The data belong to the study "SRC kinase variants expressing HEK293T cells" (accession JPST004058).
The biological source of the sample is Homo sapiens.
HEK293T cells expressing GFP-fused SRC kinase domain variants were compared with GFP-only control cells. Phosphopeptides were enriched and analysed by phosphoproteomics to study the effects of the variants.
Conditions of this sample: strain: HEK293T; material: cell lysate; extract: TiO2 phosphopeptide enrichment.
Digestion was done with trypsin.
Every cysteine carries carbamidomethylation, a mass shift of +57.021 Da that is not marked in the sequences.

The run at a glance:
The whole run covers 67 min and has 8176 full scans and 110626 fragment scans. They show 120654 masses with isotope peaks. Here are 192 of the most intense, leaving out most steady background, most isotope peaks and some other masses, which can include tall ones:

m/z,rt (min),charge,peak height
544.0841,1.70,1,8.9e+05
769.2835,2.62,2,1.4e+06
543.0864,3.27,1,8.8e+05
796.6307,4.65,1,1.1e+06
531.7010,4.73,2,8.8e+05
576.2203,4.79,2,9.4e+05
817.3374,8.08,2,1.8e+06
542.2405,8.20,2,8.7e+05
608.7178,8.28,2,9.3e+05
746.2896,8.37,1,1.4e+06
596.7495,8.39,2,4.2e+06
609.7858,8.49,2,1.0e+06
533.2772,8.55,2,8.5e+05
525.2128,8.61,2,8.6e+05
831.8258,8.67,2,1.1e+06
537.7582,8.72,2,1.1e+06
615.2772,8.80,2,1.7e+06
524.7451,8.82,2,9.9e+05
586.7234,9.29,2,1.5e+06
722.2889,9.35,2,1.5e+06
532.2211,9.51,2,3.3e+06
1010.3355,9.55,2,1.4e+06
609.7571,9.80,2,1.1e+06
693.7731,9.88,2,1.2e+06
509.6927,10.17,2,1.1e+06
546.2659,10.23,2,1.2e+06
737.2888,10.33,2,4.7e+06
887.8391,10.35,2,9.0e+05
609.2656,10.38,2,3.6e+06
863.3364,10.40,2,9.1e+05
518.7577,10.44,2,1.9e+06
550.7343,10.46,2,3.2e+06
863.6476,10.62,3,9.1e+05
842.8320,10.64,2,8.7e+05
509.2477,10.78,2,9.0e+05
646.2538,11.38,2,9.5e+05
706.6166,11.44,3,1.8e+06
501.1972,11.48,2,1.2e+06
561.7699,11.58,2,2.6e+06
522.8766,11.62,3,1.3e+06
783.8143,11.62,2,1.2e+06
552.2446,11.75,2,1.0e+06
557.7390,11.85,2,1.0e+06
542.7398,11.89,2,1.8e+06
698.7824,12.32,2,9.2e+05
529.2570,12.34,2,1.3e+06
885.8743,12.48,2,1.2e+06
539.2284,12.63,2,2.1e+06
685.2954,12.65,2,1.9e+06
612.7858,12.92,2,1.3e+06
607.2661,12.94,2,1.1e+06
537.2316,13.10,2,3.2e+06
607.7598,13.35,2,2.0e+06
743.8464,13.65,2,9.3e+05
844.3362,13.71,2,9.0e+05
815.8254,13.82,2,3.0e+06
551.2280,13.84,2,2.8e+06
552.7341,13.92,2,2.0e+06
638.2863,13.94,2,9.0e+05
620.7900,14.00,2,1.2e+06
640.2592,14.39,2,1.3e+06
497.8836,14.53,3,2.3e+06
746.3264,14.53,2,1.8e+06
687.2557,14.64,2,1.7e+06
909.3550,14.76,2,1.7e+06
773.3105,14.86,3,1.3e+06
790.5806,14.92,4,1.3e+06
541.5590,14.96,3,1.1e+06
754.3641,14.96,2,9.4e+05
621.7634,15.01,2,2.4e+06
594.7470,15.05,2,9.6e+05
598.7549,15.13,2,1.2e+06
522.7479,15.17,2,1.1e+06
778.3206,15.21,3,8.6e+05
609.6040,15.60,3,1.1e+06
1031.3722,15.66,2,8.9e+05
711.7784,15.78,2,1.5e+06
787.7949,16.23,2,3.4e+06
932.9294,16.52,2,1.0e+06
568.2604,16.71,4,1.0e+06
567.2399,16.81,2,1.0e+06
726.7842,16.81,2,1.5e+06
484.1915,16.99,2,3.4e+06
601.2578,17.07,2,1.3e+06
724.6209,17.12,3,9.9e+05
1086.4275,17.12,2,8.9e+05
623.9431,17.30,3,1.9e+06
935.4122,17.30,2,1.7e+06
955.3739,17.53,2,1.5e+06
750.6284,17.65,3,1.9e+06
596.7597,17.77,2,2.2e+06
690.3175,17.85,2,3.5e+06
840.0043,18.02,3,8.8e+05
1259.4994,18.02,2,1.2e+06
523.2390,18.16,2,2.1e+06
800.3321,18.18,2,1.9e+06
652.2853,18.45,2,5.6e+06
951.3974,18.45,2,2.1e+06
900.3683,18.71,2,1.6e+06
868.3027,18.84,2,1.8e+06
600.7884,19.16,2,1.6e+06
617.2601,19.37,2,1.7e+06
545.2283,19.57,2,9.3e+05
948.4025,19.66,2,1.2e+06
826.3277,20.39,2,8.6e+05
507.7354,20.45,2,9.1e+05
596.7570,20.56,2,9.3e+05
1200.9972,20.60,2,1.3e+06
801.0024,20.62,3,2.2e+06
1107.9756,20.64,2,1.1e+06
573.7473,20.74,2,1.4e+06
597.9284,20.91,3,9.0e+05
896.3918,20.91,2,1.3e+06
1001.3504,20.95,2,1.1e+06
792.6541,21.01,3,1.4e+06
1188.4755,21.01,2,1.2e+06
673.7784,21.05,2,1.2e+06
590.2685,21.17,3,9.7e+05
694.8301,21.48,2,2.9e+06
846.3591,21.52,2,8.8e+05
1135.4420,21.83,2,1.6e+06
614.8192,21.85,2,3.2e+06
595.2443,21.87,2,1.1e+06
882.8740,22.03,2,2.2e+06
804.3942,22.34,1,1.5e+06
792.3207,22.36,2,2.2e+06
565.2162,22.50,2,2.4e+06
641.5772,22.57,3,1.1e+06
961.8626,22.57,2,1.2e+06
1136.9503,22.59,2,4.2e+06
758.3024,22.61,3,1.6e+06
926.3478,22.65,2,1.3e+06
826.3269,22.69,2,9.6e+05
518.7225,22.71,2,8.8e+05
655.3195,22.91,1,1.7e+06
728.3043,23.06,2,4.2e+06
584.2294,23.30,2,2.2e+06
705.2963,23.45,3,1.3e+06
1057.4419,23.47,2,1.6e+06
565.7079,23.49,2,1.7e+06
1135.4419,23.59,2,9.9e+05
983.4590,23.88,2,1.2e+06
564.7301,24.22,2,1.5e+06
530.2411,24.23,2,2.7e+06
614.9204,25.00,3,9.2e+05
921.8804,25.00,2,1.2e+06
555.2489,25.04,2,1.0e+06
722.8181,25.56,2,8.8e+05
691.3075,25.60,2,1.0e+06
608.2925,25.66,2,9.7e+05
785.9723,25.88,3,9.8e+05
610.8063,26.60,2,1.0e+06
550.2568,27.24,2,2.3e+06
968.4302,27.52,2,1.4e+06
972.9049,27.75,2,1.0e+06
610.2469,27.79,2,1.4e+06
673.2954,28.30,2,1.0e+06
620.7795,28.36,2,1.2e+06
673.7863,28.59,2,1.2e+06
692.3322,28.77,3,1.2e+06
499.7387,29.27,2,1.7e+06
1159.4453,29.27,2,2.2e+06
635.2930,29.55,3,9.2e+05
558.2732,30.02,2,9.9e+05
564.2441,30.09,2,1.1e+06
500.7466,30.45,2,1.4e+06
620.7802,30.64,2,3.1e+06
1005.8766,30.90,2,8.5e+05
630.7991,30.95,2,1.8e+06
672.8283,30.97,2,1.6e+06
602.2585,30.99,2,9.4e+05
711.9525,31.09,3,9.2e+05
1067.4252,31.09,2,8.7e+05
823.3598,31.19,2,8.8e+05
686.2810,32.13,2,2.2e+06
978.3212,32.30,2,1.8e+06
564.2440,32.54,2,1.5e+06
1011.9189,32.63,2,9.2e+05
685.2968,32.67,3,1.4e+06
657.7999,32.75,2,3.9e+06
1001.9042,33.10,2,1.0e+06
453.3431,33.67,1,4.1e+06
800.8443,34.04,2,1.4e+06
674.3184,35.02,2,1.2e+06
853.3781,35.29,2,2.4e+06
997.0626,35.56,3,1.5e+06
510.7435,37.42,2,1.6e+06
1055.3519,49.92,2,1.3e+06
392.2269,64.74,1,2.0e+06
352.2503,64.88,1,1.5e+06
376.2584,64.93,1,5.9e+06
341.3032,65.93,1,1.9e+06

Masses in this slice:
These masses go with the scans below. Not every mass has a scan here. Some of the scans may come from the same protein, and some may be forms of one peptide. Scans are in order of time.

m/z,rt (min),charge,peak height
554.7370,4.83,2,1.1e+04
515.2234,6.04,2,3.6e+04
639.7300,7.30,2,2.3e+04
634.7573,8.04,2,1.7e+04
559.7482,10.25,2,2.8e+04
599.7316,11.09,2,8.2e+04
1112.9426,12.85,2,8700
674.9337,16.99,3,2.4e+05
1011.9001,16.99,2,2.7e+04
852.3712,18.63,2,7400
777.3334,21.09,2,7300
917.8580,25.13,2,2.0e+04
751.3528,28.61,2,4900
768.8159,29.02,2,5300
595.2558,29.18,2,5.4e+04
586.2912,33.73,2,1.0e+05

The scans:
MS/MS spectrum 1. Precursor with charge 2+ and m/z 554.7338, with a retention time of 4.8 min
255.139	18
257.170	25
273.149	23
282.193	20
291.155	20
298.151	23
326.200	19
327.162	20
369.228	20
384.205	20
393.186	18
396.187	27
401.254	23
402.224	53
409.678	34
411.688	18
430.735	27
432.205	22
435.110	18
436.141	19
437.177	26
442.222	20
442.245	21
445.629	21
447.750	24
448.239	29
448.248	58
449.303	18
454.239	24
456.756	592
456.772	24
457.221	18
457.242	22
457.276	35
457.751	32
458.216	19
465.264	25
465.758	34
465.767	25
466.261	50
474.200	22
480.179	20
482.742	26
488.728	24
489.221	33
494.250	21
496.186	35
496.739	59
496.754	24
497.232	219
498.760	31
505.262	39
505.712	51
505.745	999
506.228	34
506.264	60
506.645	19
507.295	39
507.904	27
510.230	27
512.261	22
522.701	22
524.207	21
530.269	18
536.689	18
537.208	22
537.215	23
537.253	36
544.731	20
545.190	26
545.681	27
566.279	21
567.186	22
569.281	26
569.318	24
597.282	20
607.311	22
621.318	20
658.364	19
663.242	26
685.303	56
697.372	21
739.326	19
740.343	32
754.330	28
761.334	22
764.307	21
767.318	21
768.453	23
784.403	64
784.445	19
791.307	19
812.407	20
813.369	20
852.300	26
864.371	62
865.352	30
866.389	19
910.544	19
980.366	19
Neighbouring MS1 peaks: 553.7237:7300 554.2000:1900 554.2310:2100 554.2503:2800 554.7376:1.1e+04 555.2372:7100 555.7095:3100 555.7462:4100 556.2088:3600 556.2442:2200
Putative peptide: KQS(ph)WKGS(ph)K
Confidence: almost certain, 99%
Protein: Serine/threonine-protein kinase LATS1 (LATS1, O95835)
Peak annotations: 685.303 (y(5)); 852.300 (y(6)); 980.366 (y(7)); 401.254 (y(4)-H3PO4); 754.330 (y(6)-H3PO4); 512.261 (b(4)-H3PO4); 697.372 (b(6)-H3PO4); 864.371 (b(7)-H3PO4); 505.745 (precursor-H3PO4 2+)

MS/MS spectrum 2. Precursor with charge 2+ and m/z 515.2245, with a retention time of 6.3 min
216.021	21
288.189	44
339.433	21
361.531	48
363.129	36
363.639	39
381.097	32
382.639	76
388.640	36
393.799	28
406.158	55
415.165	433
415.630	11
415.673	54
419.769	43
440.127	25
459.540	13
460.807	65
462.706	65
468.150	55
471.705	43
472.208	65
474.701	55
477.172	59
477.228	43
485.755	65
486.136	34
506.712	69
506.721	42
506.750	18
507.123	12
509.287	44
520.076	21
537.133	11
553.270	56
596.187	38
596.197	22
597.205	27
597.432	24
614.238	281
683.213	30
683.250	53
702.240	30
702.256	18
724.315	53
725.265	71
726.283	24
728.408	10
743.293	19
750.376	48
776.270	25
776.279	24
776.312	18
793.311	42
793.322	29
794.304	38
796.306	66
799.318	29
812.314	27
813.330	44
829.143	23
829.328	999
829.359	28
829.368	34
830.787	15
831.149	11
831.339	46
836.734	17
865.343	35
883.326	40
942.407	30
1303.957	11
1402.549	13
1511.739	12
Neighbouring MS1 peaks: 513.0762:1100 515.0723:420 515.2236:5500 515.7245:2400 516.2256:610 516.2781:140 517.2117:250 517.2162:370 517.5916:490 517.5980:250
Putative peptide: unassigned

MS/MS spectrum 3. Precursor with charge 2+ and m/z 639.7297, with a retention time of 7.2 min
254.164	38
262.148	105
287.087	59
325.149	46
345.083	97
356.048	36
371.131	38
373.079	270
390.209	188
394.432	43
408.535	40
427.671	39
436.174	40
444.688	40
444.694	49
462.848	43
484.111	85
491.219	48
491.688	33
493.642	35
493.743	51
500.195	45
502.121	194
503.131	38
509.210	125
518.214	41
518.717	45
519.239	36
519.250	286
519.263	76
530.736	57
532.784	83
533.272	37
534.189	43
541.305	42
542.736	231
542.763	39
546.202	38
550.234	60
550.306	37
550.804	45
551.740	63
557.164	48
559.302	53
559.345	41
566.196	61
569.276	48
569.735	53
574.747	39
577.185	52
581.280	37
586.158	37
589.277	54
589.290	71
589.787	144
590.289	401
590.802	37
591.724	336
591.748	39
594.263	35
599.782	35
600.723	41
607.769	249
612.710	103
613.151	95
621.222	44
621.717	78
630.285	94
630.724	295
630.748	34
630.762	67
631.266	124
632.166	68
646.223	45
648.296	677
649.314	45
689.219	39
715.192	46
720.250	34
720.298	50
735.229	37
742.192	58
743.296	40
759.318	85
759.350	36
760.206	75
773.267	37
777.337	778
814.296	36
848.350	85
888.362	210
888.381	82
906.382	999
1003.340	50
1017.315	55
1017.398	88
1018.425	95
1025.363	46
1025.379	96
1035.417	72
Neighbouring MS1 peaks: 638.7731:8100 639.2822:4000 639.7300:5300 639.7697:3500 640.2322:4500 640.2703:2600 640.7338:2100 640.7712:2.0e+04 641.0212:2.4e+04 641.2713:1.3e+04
Putative peptide: Y(ph)EEEEEQSR
Confidence: almost certain, 99%
Protein: FACT complex subunit SPT16 (SUPT16H, Q9Y5B9)
Peak annotations: 262.148 (y(2)); 390.209 (y(3)); 519.250 (y(4)); 648.296 (y(5)); 777.337 (y(6)); 906.382 (y(7)); 1035.417 (y(8)); 518.214 (y(8) 2+); 373.079 (b(2)); 502.121 (b(3)); 760.206 (b(5)); 1017.315 (b(7)); 630.285 (y(5)-H2O); 631.266 (y(5)-NH3); 759.318 (y(6)-H2O); 888.362 (y(7)-H2O); 444.688 (y(7)-H2O 2+); 509.210 (y(8)-H2O 2+); 484.111 (b(3)-H2O); 613.151 (b(4)-H2O); 742.192 (b(5)-H2O); 345.083 (a(2)); 630.724 (precursor-H2O 2+); 518.717 (y(8) 2+ M+1)

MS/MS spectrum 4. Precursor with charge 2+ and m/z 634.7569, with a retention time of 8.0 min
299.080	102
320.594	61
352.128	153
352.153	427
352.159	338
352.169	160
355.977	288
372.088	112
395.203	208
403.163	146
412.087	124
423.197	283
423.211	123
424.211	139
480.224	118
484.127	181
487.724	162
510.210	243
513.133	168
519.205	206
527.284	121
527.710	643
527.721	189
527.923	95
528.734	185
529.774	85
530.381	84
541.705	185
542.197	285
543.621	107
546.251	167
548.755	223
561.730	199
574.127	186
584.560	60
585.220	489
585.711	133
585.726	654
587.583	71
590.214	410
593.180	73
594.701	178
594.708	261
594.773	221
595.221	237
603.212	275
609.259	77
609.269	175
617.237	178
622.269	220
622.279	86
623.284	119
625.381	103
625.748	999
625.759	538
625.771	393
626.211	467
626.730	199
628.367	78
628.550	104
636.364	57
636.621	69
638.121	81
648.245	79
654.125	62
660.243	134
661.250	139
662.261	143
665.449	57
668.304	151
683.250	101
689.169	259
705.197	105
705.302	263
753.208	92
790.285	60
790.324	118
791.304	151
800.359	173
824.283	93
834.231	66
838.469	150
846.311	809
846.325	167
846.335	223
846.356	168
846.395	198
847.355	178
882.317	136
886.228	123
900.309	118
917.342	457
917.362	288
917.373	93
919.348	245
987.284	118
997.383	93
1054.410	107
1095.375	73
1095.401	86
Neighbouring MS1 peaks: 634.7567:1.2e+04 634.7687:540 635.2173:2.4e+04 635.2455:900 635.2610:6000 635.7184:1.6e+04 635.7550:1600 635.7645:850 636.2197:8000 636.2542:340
Putative peptide: VDHAGEY(ph)GANR
Confidence: almost certain, 99%
Protein: NADPH-dependent 3-demethoxyubiquinone 3-hydroxylase, mitochondrial (COQ7, Q99807)
Peak annotations: 660.243 (y(5)); 846.311 (y(7)); 917.342 (y(8)); 1054.410 (y(9)); 527.710 (y(9) 2+); 585.220 (y(10) 2+); 352.159 (b(3)); 423.197 (b(4)); 480.224 (b(5)); 609.259 (b(6)); 900.309 (y(8)-NH3); 395.203 (a(4)); 625.748 (precursor-H2O 2+); 585.726 (y(10) 2+ M+1)

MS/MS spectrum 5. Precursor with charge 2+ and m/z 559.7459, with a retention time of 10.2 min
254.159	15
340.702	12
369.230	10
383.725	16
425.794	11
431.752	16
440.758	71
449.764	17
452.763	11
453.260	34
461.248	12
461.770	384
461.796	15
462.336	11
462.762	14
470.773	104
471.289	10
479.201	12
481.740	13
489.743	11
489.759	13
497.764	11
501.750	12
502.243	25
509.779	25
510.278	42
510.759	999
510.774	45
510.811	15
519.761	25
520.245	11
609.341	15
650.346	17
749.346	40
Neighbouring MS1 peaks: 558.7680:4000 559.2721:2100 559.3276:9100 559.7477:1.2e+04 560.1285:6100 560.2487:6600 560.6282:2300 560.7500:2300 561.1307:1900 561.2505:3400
Putative peptide: S(ph)RSIS(ph)RPR
Confidence: less likely, 35%
Alternatives: S(ph)RS(ph)ISRPR [less likely, 20%]
Protein: Serine/arginine-rich splicing factor 7 (SRSF7, Q16629), if the peptide is right
Peak annotations under the best match: 254.159 (y(2)-H2O); 749.346 (b(6)-H3PO4); 510.759 (precursor-H3PO4 2+)

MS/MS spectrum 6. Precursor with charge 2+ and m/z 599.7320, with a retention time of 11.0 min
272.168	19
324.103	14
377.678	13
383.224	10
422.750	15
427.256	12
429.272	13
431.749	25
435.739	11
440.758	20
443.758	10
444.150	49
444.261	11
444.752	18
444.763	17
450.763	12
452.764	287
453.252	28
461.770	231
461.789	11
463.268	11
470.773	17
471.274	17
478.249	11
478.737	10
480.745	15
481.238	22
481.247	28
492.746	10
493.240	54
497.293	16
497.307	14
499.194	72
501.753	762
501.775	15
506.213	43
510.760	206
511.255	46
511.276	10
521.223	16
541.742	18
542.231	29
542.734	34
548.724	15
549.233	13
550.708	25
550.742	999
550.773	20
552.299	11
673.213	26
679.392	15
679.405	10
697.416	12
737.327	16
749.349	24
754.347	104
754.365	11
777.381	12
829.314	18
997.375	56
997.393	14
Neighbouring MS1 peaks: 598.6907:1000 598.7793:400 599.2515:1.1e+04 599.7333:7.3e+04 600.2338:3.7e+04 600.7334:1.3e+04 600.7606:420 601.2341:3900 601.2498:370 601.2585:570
Putative peptide: S(ph)RS(ph)IS(ph)RPR
Confidence: more likely than not, 75%
Protein: Serine/arginine-rich splicing factor 7 (SRSF7, Q16629), if the peptide is right
Peak annotations: 272.168 (y(2)); 324.103 (b(2)); 497.293 (y(4)-H3PO4); 777.381 (y(6)-H3PO4); 506.213 (b(4)-H3PO4); 673.213 (b(5)-H3PO4); 829.314 (b(6)-H3PO4); 550.742 (precursor-H3PO4 2+)

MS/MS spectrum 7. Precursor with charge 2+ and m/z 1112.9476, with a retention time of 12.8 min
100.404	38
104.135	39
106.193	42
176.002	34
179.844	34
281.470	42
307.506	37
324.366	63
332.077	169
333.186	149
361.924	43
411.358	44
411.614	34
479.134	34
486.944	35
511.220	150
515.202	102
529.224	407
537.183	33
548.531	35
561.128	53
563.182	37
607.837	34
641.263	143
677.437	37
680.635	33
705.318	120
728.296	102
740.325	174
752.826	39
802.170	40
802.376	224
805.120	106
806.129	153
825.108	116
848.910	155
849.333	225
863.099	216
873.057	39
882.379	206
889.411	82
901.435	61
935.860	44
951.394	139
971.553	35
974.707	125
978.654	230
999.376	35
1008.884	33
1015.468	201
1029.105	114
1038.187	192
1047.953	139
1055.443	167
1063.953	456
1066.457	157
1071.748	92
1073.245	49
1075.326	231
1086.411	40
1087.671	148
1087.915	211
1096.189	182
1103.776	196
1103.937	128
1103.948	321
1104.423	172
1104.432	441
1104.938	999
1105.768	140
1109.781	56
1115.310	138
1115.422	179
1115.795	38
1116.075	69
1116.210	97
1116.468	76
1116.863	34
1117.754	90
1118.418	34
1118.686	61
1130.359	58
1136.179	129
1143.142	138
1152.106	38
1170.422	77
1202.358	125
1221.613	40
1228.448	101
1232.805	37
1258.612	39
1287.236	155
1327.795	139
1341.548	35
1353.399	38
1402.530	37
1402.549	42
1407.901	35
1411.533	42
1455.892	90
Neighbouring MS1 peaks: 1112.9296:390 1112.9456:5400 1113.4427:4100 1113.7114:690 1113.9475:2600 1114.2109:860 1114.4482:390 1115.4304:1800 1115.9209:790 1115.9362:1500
Putative peptide: QPESSPGGGSGGGGGS(ph)SPGEADTGR
Confidence: about even, 50%
Alternatives: PQESSPGGGSGGGGGS(ph)SPGEADTGR [less likely, 15%]; QPESSPGGGSGGGGGSS(ph)PGEADTGR [less likely, 10%]; QPESSPGGGS(ph)GGGGGSSPGEADTGR [less likely, 5%]
Protein: Homeobox protein engrailed-2 (EN2, P19622), if the peptide is right
Peak annotations under the best match: 333.186 (y(3)); 705.318 (y(7)); 802.376 (y(8)); 889.411 (y(9)); 1170.422 (y(12)); 935.860 (y(22) 2+); 529.224 (b(5)); 740.325 (b(8)); 1055.443 (b(13)); 1411.533 (y(16)-NH3); 951.394 (y(23)-H3PO4 2+); 511.220 (b(5)-H2O); 1063.953 (precursor-H3PO4 2+); 1103.937 (precursor-H2O 2+); 1104.423 (precursor-NH3 2+)

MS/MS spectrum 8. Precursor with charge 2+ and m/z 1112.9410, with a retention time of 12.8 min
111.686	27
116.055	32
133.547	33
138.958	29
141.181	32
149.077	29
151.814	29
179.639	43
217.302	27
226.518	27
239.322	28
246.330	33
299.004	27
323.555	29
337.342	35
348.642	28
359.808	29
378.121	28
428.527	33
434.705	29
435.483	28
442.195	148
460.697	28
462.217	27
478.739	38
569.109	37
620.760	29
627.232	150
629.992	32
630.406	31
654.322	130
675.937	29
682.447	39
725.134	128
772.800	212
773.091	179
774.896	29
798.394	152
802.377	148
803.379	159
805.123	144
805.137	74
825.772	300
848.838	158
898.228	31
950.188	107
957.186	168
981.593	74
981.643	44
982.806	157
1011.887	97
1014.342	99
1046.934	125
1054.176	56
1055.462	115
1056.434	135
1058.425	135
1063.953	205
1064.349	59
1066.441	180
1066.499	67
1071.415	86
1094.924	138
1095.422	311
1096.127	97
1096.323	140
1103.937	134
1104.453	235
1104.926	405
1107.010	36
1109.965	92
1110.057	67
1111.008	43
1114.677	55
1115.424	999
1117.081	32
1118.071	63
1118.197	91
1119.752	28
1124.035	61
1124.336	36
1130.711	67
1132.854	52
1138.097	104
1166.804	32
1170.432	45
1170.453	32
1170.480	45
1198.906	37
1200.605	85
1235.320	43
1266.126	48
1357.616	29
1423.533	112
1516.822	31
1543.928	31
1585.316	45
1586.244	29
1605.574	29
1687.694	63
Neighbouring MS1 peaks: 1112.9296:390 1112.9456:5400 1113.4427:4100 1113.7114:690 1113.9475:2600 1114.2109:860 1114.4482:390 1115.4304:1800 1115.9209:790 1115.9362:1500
Putative peptide: QPESSPGGGSGGGGGSS(ph)PGEADTGR
Confidence: about even, 50%
Alternatives: QPESSPGGGSGGGGGS(ph)SPGEADTGR [less likely, 10%]
Protein: Homeobox protein engrailed-2 (EN2, P19622), if the peptide is right
Peak annotations under the best match: 802.377 (y(8)); 1170.432 (y(12)); 848.838 (y(20) 2+); 442.195 (b(4)); 1055.462 (b(13)); 1423.533 (b(17)); 1095.422 (b(14)-NH3); 1063.953 (precursor-H3PO4 2+); 1103.937 (precursor-H2O 2+); 1104.453 (precursor-NH3 2+)

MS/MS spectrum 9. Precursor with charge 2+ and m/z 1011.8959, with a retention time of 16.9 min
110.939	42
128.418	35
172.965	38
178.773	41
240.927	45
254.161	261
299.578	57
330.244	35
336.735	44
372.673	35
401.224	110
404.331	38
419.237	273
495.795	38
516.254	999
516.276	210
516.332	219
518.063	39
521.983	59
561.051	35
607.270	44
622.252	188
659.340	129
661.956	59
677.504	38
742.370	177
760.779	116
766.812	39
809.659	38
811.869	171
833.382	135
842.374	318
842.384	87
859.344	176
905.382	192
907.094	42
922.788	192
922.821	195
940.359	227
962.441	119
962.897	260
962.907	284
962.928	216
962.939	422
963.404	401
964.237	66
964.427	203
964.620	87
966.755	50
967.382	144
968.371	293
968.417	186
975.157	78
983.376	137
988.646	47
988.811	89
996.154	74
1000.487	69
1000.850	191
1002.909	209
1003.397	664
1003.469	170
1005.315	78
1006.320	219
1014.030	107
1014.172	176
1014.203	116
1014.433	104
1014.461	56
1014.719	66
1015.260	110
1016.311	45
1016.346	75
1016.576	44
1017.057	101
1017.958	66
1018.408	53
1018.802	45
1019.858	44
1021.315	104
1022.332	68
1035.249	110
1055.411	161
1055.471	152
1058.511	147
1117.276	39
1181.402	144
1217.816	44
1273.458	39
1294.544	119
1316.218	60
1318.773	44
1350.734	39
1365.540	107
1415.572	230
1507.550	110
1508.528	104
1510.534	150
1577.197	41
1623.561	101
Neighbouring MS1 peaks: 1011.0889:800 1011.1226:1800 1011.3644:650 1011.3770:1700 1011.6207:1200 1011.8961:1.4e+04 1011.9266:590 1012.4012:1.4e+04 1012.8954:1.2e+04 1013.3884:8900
Putative peptide: RPFDPNDRCY(ph)ECGEK
Confidence: highly likely, 90%
Protein: Serine/arginine-rich splicing factor 7 (SRSF7, Q16629)
Peak annotations: 622.252 (y(5)); 1181.402 (y(8)); 1507.550 (y(11)); 254.161 (b(2)); 401.224 (b(3)); 516.254 (b(4)); 842.384 (b(7)); 962.907 (precursor-H3PO4 2+); 1002.909 (precursor-H2O 2+); 1003.397 (precursor-NH3 2+); 963.404 (precursor-H3PO4 2+ M+1)

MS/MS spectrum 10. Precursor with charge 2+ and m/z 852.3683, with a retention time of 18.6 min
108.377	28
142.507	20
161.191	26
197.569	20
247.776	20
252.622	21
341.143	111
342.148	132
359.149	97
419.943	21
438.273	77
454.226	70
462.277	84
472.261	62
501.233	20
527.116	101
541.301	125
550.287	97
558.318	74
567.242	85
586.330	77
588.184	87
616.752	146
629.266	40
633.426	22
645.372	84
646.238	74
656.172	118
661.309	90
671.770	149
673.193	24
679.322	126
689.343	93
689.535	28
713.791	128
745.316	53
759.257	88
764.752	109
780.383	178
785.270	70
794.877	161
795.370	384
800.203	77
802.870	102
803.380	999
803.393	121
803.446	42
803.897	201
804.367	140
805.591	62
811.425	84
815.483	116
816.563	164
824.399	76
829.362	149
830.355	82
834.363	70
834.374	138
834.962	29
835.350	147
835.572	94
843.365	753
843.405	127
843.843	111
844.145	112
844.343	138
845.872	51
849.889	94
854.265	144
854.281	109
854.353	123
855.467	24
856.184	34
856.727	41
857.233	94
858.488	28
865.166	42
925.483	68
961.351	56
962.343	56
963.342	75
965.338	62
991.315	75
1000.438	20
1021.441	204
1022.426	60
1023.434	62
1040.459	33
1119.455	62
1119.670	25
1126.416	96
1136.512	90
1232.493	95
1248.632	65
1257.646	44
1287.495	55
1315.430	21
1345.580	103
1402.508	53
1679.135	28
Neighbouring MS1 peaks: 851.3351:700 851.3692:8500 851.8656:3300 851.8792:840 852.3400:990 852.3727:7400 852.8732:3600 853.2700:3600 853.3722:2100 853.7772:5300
Putative peptide: ETQIITGS(ph)DESCRK
Confidence: about even, 55%
Alternatives: ETQIIT(ph)GSDESCRK [less likely, 30%]
Protein: Claspin (CLSPN, Q9HAW4)
Peak annotations under the best match: 550.287 (y(4)); 679.322 (y(5)); 961.351 (y(7)); 1232.493 (y(10)); 616.752 (y(10) 2+); 1345.580 (y(11)); 359.149 (b(3)); 661.309 (y(5)-H2O); 1021.441 (y(9)-H3PO4); 341.143 (b(3)-H2O); 454.226 (b(4)-H2O); 803.380 (precursor-H3PO4 2+); 843.365 (precursor-H2O 2+); 843.843 (precursor-NH3 2+); 844.343 (precursor-NH3 2+ M+1)

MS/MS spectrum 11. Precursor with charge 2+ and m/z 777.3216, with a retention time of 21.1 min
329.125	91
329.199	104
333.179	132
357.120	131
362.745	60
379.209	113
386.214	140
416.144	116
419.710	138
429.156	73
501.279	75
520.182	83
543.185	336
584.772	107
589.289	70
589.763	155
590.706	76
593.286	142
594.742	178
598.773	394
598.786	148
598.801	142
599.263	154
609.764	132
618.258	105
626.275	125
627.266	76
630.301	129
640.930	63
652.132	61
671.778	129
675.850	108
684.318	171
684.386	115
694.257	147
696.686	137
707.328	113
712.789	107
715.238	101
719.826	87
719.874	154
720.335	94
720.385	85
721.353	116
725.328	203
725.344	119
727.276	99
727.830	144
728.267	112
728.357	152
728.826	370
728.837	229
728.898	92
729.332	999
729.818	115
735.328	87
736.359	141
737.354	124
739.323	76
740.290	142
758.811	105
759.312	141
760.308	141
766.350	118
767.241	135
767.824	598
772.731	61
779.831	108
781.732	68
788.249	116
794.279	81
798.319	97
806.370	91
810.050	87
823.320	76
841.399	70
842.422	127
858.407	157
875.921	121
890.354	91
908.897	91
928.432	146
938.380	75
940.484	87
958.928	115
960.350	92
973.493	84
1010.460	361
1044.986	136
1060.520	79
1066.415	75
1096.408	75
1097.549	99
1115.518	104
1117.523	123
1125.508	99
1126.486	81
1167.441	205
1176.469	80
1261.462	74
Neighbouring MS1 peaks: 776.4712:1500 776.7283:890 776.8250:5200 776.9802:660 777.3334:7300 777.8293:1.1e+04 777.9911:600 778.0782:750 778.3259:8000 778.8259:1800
Putative peptide: Y(ph)LADGDLHSDGPGR as its M+1 isotope
Confidence: almost certain, 98%
Protein: Claspin (CLSPN, Q9HAW4)
Peak annotations: 329.199 (y(3)); 386.214 (y(4)); 725.328 (y(7)); 419.710 (y(8) 2+); 1010.460 (y(10)); 1125.508 (y(11)); 598.773 (y(12) 2+); 357.120 (b(2)); 543.185 (b(4)); 715.238 (b(6)); 1167.441 (b(10)); 707.328 (y(7)-H2O); 589.763 (y(12)-H2O 2+); 329.125 (a(2)); 727.830 (precursor-H3PO4 2+); 767.824 (precursor-H2O 2+)

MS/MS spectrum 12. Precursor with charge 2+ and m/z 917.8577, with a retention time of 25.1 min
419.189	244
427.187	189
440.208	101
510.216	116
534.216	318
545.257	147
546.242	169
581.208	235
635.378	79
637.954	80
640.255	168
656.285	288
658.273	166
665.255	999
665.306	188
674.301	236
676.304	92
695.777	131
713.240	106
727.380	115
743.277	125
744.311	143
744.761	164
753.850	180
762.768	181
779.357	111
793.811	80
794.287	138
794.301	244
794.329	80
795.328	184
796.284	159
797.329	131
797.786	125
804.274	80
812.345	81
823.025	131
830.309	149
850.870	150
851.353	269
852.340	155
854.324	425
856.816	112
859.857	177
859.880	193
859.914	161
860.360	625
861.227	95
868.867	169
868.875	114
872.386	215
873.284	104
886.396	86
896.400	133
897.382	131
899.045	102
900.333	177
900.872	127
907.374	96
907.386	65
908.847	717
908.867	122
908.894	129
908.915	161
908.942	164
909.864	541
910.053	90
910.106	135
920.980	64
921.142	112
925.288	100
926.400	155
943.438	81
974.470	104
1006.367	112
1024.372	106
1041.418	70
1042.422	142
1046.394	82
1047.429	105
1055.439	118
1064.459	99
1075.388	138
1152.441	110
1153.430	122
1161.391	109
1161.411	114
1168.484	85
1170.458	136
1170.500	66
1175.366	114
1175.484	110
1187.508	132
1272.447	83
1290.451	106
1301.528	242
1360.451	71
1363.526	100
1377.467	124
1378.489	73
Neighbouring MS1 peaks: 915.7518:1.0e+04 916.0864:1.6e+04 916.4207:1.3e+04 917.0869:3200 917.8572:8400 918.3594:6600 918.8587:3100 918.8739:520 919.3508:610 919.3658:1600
Putative peptide: QLSESESS(ph)LEMDDER
Confidence: more likely than not, 80%
Alternatives: QLSESES(ph)SLEMDDER [less likely, 15%]
Protein: Coiled-coil domain-containing protein 6 (CCDC6, Q16204)
Peak annotations under the best match: 419.189 (y(3)); 534.216 (y(4)); 665.255 (y(5)); 794.301 (y(6)); 907.386 (y(7)); 1161.411 (y(9)); 581.208 (y(9) 2+); 1290.451 (y(10)); 1377.467 (y(11)); 545.257 (b(5)); 674.301 (b(6)); 1041.418 (b(9)); 1170.458 (b(10)); 1272.447 (y(10)-H2O); 1360.451 (y(11)-NH3); 640.255 (y(11)-H3PO4 2+); 744.761 (y(12)-H2O 2+); 440.208 (b(4)-H2O); 656.285 (b(6)-H2O); 744.311 (b(7)-NH3); 943.438 (b(9)-H3PO4); 1024.372 (b(9)-NH3); 1152.441 (b(10)-H2O); 1153.430 (b(10)-NH3); 868.867 (precursor-H3PO4 2+); 908.847 (precursor-H2O 2+)

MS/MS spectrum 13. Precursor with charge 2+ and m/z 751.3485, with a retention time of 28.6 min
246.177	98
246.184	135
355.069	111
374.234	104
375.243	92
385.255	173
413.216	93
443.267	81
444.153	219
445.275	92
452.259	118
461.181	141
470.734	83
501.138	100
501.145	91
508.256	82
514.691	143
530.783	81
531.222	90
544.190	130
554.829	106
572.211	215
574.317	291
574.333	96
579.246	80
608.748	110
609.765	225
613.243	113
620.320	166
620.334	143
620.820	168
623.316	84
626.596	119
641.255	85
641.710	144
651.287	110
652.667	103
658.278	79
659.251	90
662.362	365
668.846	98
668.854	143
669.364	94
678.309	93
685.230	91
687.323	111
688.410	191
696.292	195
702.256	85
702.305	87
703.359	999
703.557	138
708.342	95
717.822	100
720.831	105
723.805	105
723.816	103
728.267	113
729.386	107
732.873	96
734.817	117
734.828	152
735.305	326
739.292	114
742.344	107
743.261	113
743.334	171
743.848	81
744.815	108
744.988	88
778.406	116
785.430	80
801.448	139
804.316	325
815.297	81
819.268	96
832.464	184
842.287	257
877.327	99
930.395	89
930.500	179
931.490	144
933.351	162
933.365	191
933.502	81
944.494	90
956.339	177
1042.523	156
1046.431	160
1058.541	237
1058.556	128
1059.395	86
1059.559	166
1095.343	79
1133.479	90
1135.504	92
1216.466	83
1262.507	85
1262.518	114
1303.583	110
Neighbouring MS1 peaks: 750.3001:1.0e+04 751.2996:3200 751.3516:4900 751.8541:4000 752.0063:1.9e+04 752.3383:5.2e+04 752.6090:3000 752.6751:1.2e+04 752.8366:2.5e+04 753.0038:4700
Putative peptide: SLY(ph)QENLEAQVK
Confidence: highly likely, 90%
Protein: Claspin (CLSPN, Q9HAW4)
Peak annotations: 246.184 (y(2)); 374.234 (y(3)); 445.275 (y(4)); 574.317 (y(5)); 801.448 (y(7)); 930.500 (y(8)); 1058.541 (y(9)); 651.287 (y(10) 2+); 444.153 (b(3)); 572.211 (b(4)); 815.297 (b(6)); 742.344 (precursor-H2O 2+)

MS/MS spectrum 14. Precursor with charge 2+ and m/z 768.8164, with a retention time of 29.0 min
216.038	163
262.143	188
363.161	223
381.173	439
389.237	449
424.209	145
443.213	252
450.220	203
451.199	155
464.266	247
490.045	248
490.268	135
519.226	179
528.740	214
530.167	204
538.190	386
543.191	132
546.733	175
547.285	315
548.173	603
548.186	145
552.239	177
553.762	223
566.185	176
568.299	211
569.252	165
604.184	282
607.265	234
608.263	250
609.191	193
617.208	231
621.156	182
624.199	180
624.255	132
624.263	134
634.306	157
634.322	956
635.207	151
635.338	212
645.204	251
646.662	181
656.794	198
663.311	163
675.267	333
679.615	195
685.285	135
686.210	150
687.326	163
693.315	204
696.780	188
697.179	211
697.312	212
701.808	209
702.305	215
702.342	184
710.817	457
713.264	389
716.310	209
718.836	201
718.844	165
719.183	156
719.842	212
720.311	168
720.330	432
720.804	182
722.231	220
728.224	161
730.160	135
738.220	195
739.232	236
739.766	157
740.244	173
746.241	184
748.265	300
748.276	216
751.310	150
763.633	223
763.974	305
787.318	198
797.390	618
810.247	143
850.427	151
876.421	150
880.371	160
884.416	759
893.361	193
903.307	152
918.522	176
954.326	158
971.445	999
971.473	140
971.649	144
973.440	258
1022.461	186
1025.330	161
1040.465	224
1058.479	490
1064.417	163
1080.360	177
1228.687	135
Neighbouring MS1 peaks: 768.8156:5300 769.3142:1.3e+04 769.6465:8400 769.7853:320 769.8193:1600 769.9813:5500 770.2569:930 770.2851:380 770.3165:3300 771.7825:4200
Putative peptide: (pyro)-QLS(ph)SSSSYSGDISR
Confidence: about even, 55%
Alternatives: (pyro)-QLSS(ph)SSSYSGDISR [about even, 40%]
Protein: Multidrug resistance-associated protein 1 (ABCC1, P33527)
Peak annotations under the best match: 490.268 (y(4)); 547.285 (y(5)); 634.322 (y(6)); 797.390 (y(7)); 884.416 (y(8)); 971.445 (y(9)); 1058.479 (y(10)); 566.185 (b(5)); 740.244 (b(7)); 903.307 (b(8)); 1040.465 (y(10)-H2O); 381.173 (b(4)-H3PO4); 548.173 (b(5)-H2O); 635.207 (b(6)-H2O); 722.231 (b(7)-H2O); 1064.417 (b(11)-H3PO4); 538.190 (a(5))

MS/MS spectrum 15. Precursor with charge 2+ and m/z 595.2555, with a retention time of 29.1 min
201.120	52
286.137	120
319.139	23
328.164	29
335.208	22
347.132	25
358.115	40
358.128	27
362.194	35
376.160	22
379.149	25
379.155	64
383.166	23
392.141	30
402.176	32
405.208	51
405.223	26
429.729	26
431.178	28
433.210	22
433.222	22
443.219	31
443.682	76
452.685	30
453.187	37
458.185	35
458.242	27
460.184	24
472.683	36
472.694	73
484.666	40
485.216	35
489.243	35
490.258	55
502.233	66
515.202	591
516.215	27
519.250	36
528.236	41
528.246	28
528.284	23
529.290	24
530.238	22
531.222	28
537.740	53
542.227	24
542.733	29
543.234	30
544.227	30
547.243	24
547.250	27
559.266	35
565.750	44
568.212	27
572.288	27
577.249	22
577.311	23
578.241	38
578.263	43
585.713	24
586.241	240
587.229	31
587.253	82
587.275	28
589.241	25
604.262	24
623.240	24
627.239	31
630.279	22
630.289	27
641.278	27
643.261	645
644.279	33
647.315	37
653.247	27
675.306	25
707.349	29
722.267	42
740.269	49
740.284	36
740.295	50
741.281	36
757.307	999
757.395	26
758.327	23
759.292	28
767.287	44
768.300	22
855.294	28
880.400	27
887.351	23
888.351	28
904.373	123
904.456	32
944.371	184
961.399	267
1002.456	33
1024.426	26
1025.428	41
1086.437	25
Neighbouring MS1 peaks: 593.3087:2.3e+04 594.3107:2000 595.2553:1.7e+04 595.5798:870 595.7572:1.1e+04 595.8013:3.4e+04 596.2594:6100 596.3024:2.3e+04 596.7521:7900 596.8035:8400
Putative peptide: DLGFNGAPY(ph)R
Confidence: almost certain, 99%
Protein: FACT complex subunit SPT16 (SUPT16H, Q9Y5B9)
Peak annotations: 515.202 (y(3)); 586.241 (y(4)); 643.261 (y(5)); 757.307 (y(6)); 379.155 (y(6) 2+); 904.373 (y(7)); 452.685 (y(7) 2+); 961.399 (y(8)); 537.740 (y(9) 2+); 286.137 (b(3)); 433.210 (b(4)); 547.250 (b(5)); 604.262 (b(6)); 675.306 (b(7)); 740.269 (y(6)-NH3); 887.351 (y(7)-NH3); 944.371 (y(8)-NH3); 472.683 (y(8)-NH3 2+); 587.253 (b(6)-NH3); 201.120 (a(2)); 647.315 (a(7)); 319.139 (GFN internal); 376.160 (GFNG internal)

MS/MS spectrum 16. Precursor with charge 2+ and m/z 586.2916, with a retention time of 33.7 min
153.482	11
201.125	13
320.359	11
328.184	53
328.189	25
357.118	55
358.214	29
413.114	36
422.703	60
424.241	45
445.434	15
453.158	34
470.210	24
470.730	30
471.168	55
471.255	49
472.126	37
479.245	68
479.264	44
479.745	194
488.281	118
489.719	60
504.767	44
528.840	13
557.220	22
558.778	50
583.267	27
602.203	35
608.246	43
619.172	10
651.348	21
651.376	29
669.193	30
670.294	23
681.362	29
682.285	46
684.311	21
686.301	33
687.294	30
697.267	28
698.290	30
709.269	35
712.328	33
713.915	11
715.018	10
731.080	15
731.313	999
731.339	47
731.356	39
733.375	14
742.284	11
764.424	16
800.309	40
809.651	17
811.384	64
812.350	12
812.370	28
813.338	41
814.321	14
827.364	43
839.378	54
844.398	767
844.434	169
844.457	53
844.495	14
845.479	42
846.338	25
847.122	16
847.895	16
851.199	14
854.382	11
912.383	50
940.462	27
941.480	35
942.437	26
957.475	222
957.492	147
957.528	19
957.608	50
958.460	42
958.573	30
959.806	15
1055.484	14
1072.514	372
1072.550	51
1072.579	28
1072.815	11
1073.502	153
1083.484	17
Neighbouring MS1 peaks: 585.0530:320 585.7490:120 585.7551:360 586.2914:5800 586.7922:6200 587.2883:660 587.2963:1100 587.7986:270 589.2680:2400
Putative peptide: VDILY(ph)NNIK
Confidence: almost certain, 99%
Protein: FACT complex subunit SPT16 (SUPT16H, Q9Y5B9)
Peak annotations: 488.281 (y(4)); 731.313 (y(5)); 844.398 (y(6)); 422.703 (y(6) 2+); 957.475 (y(7)); 479.245 (y(7) 2+); 1072.514 (y(8)); 328.189 (b(3)); 684.311 (b(5)); 912.383 (b(7)); 471.255 (y(4)-NH3); 827.364 (y(6)-NH3); 940.462 (y(7)-NH3); 470.730 (y(7)-NH3 2+); 1055.484 (y(8)-NH3); 470.210 (ILY(ph) internal); 471.168 (LY(ph)N internal); 472.126 (Y(ph)NN internal)

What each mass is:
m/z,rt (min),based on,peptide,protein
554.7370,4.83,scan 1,KQS(ph)WKGS(ph)K,LATS1
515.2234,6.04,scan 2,unlabelled,-
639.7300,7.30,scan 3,Y(ph)EEEEEQSR,SUPT16H
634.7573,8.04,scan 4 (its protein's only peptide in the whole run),VDHAGEY(ph)GANR,COQ7 (rests on one peptide)
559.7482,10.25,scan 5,S(ph)RSIS(ph)RPR (only a guess),"SRSF7, if the peptide is right"
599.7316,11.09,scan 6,S(ph)RS(ph)IS(ph)RPR (uncertain),"SRSF7, if the peptide is right"
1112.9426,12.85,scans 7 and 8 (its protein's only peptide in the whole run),QPESSPGGGSGGGGGSS(ph)PGEADTGR (uncertain),"EN2, if the peptide is right (rests on one peptide)"
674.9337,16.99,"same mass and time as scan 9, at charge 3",RPFDPNDRCY(ph)ECGEK,SRSF7
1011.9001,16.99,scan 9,RPFDPNDRCY(ph)ECGEK,SRSF7
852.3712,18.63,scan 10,ETQIITGS(ph)DESCRK (site uncertain),CLSPN
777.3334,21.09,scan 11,Y(ph)LADGDLHSDGPGR as its M+1 isotope,CLSPN
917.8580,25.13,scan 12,QLSESESS(ph)LEMDDER (site uncertain),CCDC6
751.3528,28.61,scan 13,SLY(ph)QENLEAQVK,CLSPN
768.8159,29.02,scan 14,(pyro)-QLS(ph)SSSSYSGDISR (site uncertain),ABCC1
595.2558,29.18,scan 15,DLGFNGAPY(ph)R,SUPT16H
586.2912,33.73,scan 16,VDILY(ph)NNIK,SUPT16H

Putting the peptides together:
- Scans 3, 15 and 16: 3 peptides of FACT complex subunit SPT16 (SUPT16H, Q9Y5B9). These scans cover residues 697-705, 803-812 and 1006-1014 of its 1047 residues.
- Scans 10, 11 and 13: 3 peptides of Claspin (CLSPN, Q9HAW4). These scans cover residues 118-129, 386-399 and 1121-1134 of its 1339 residues.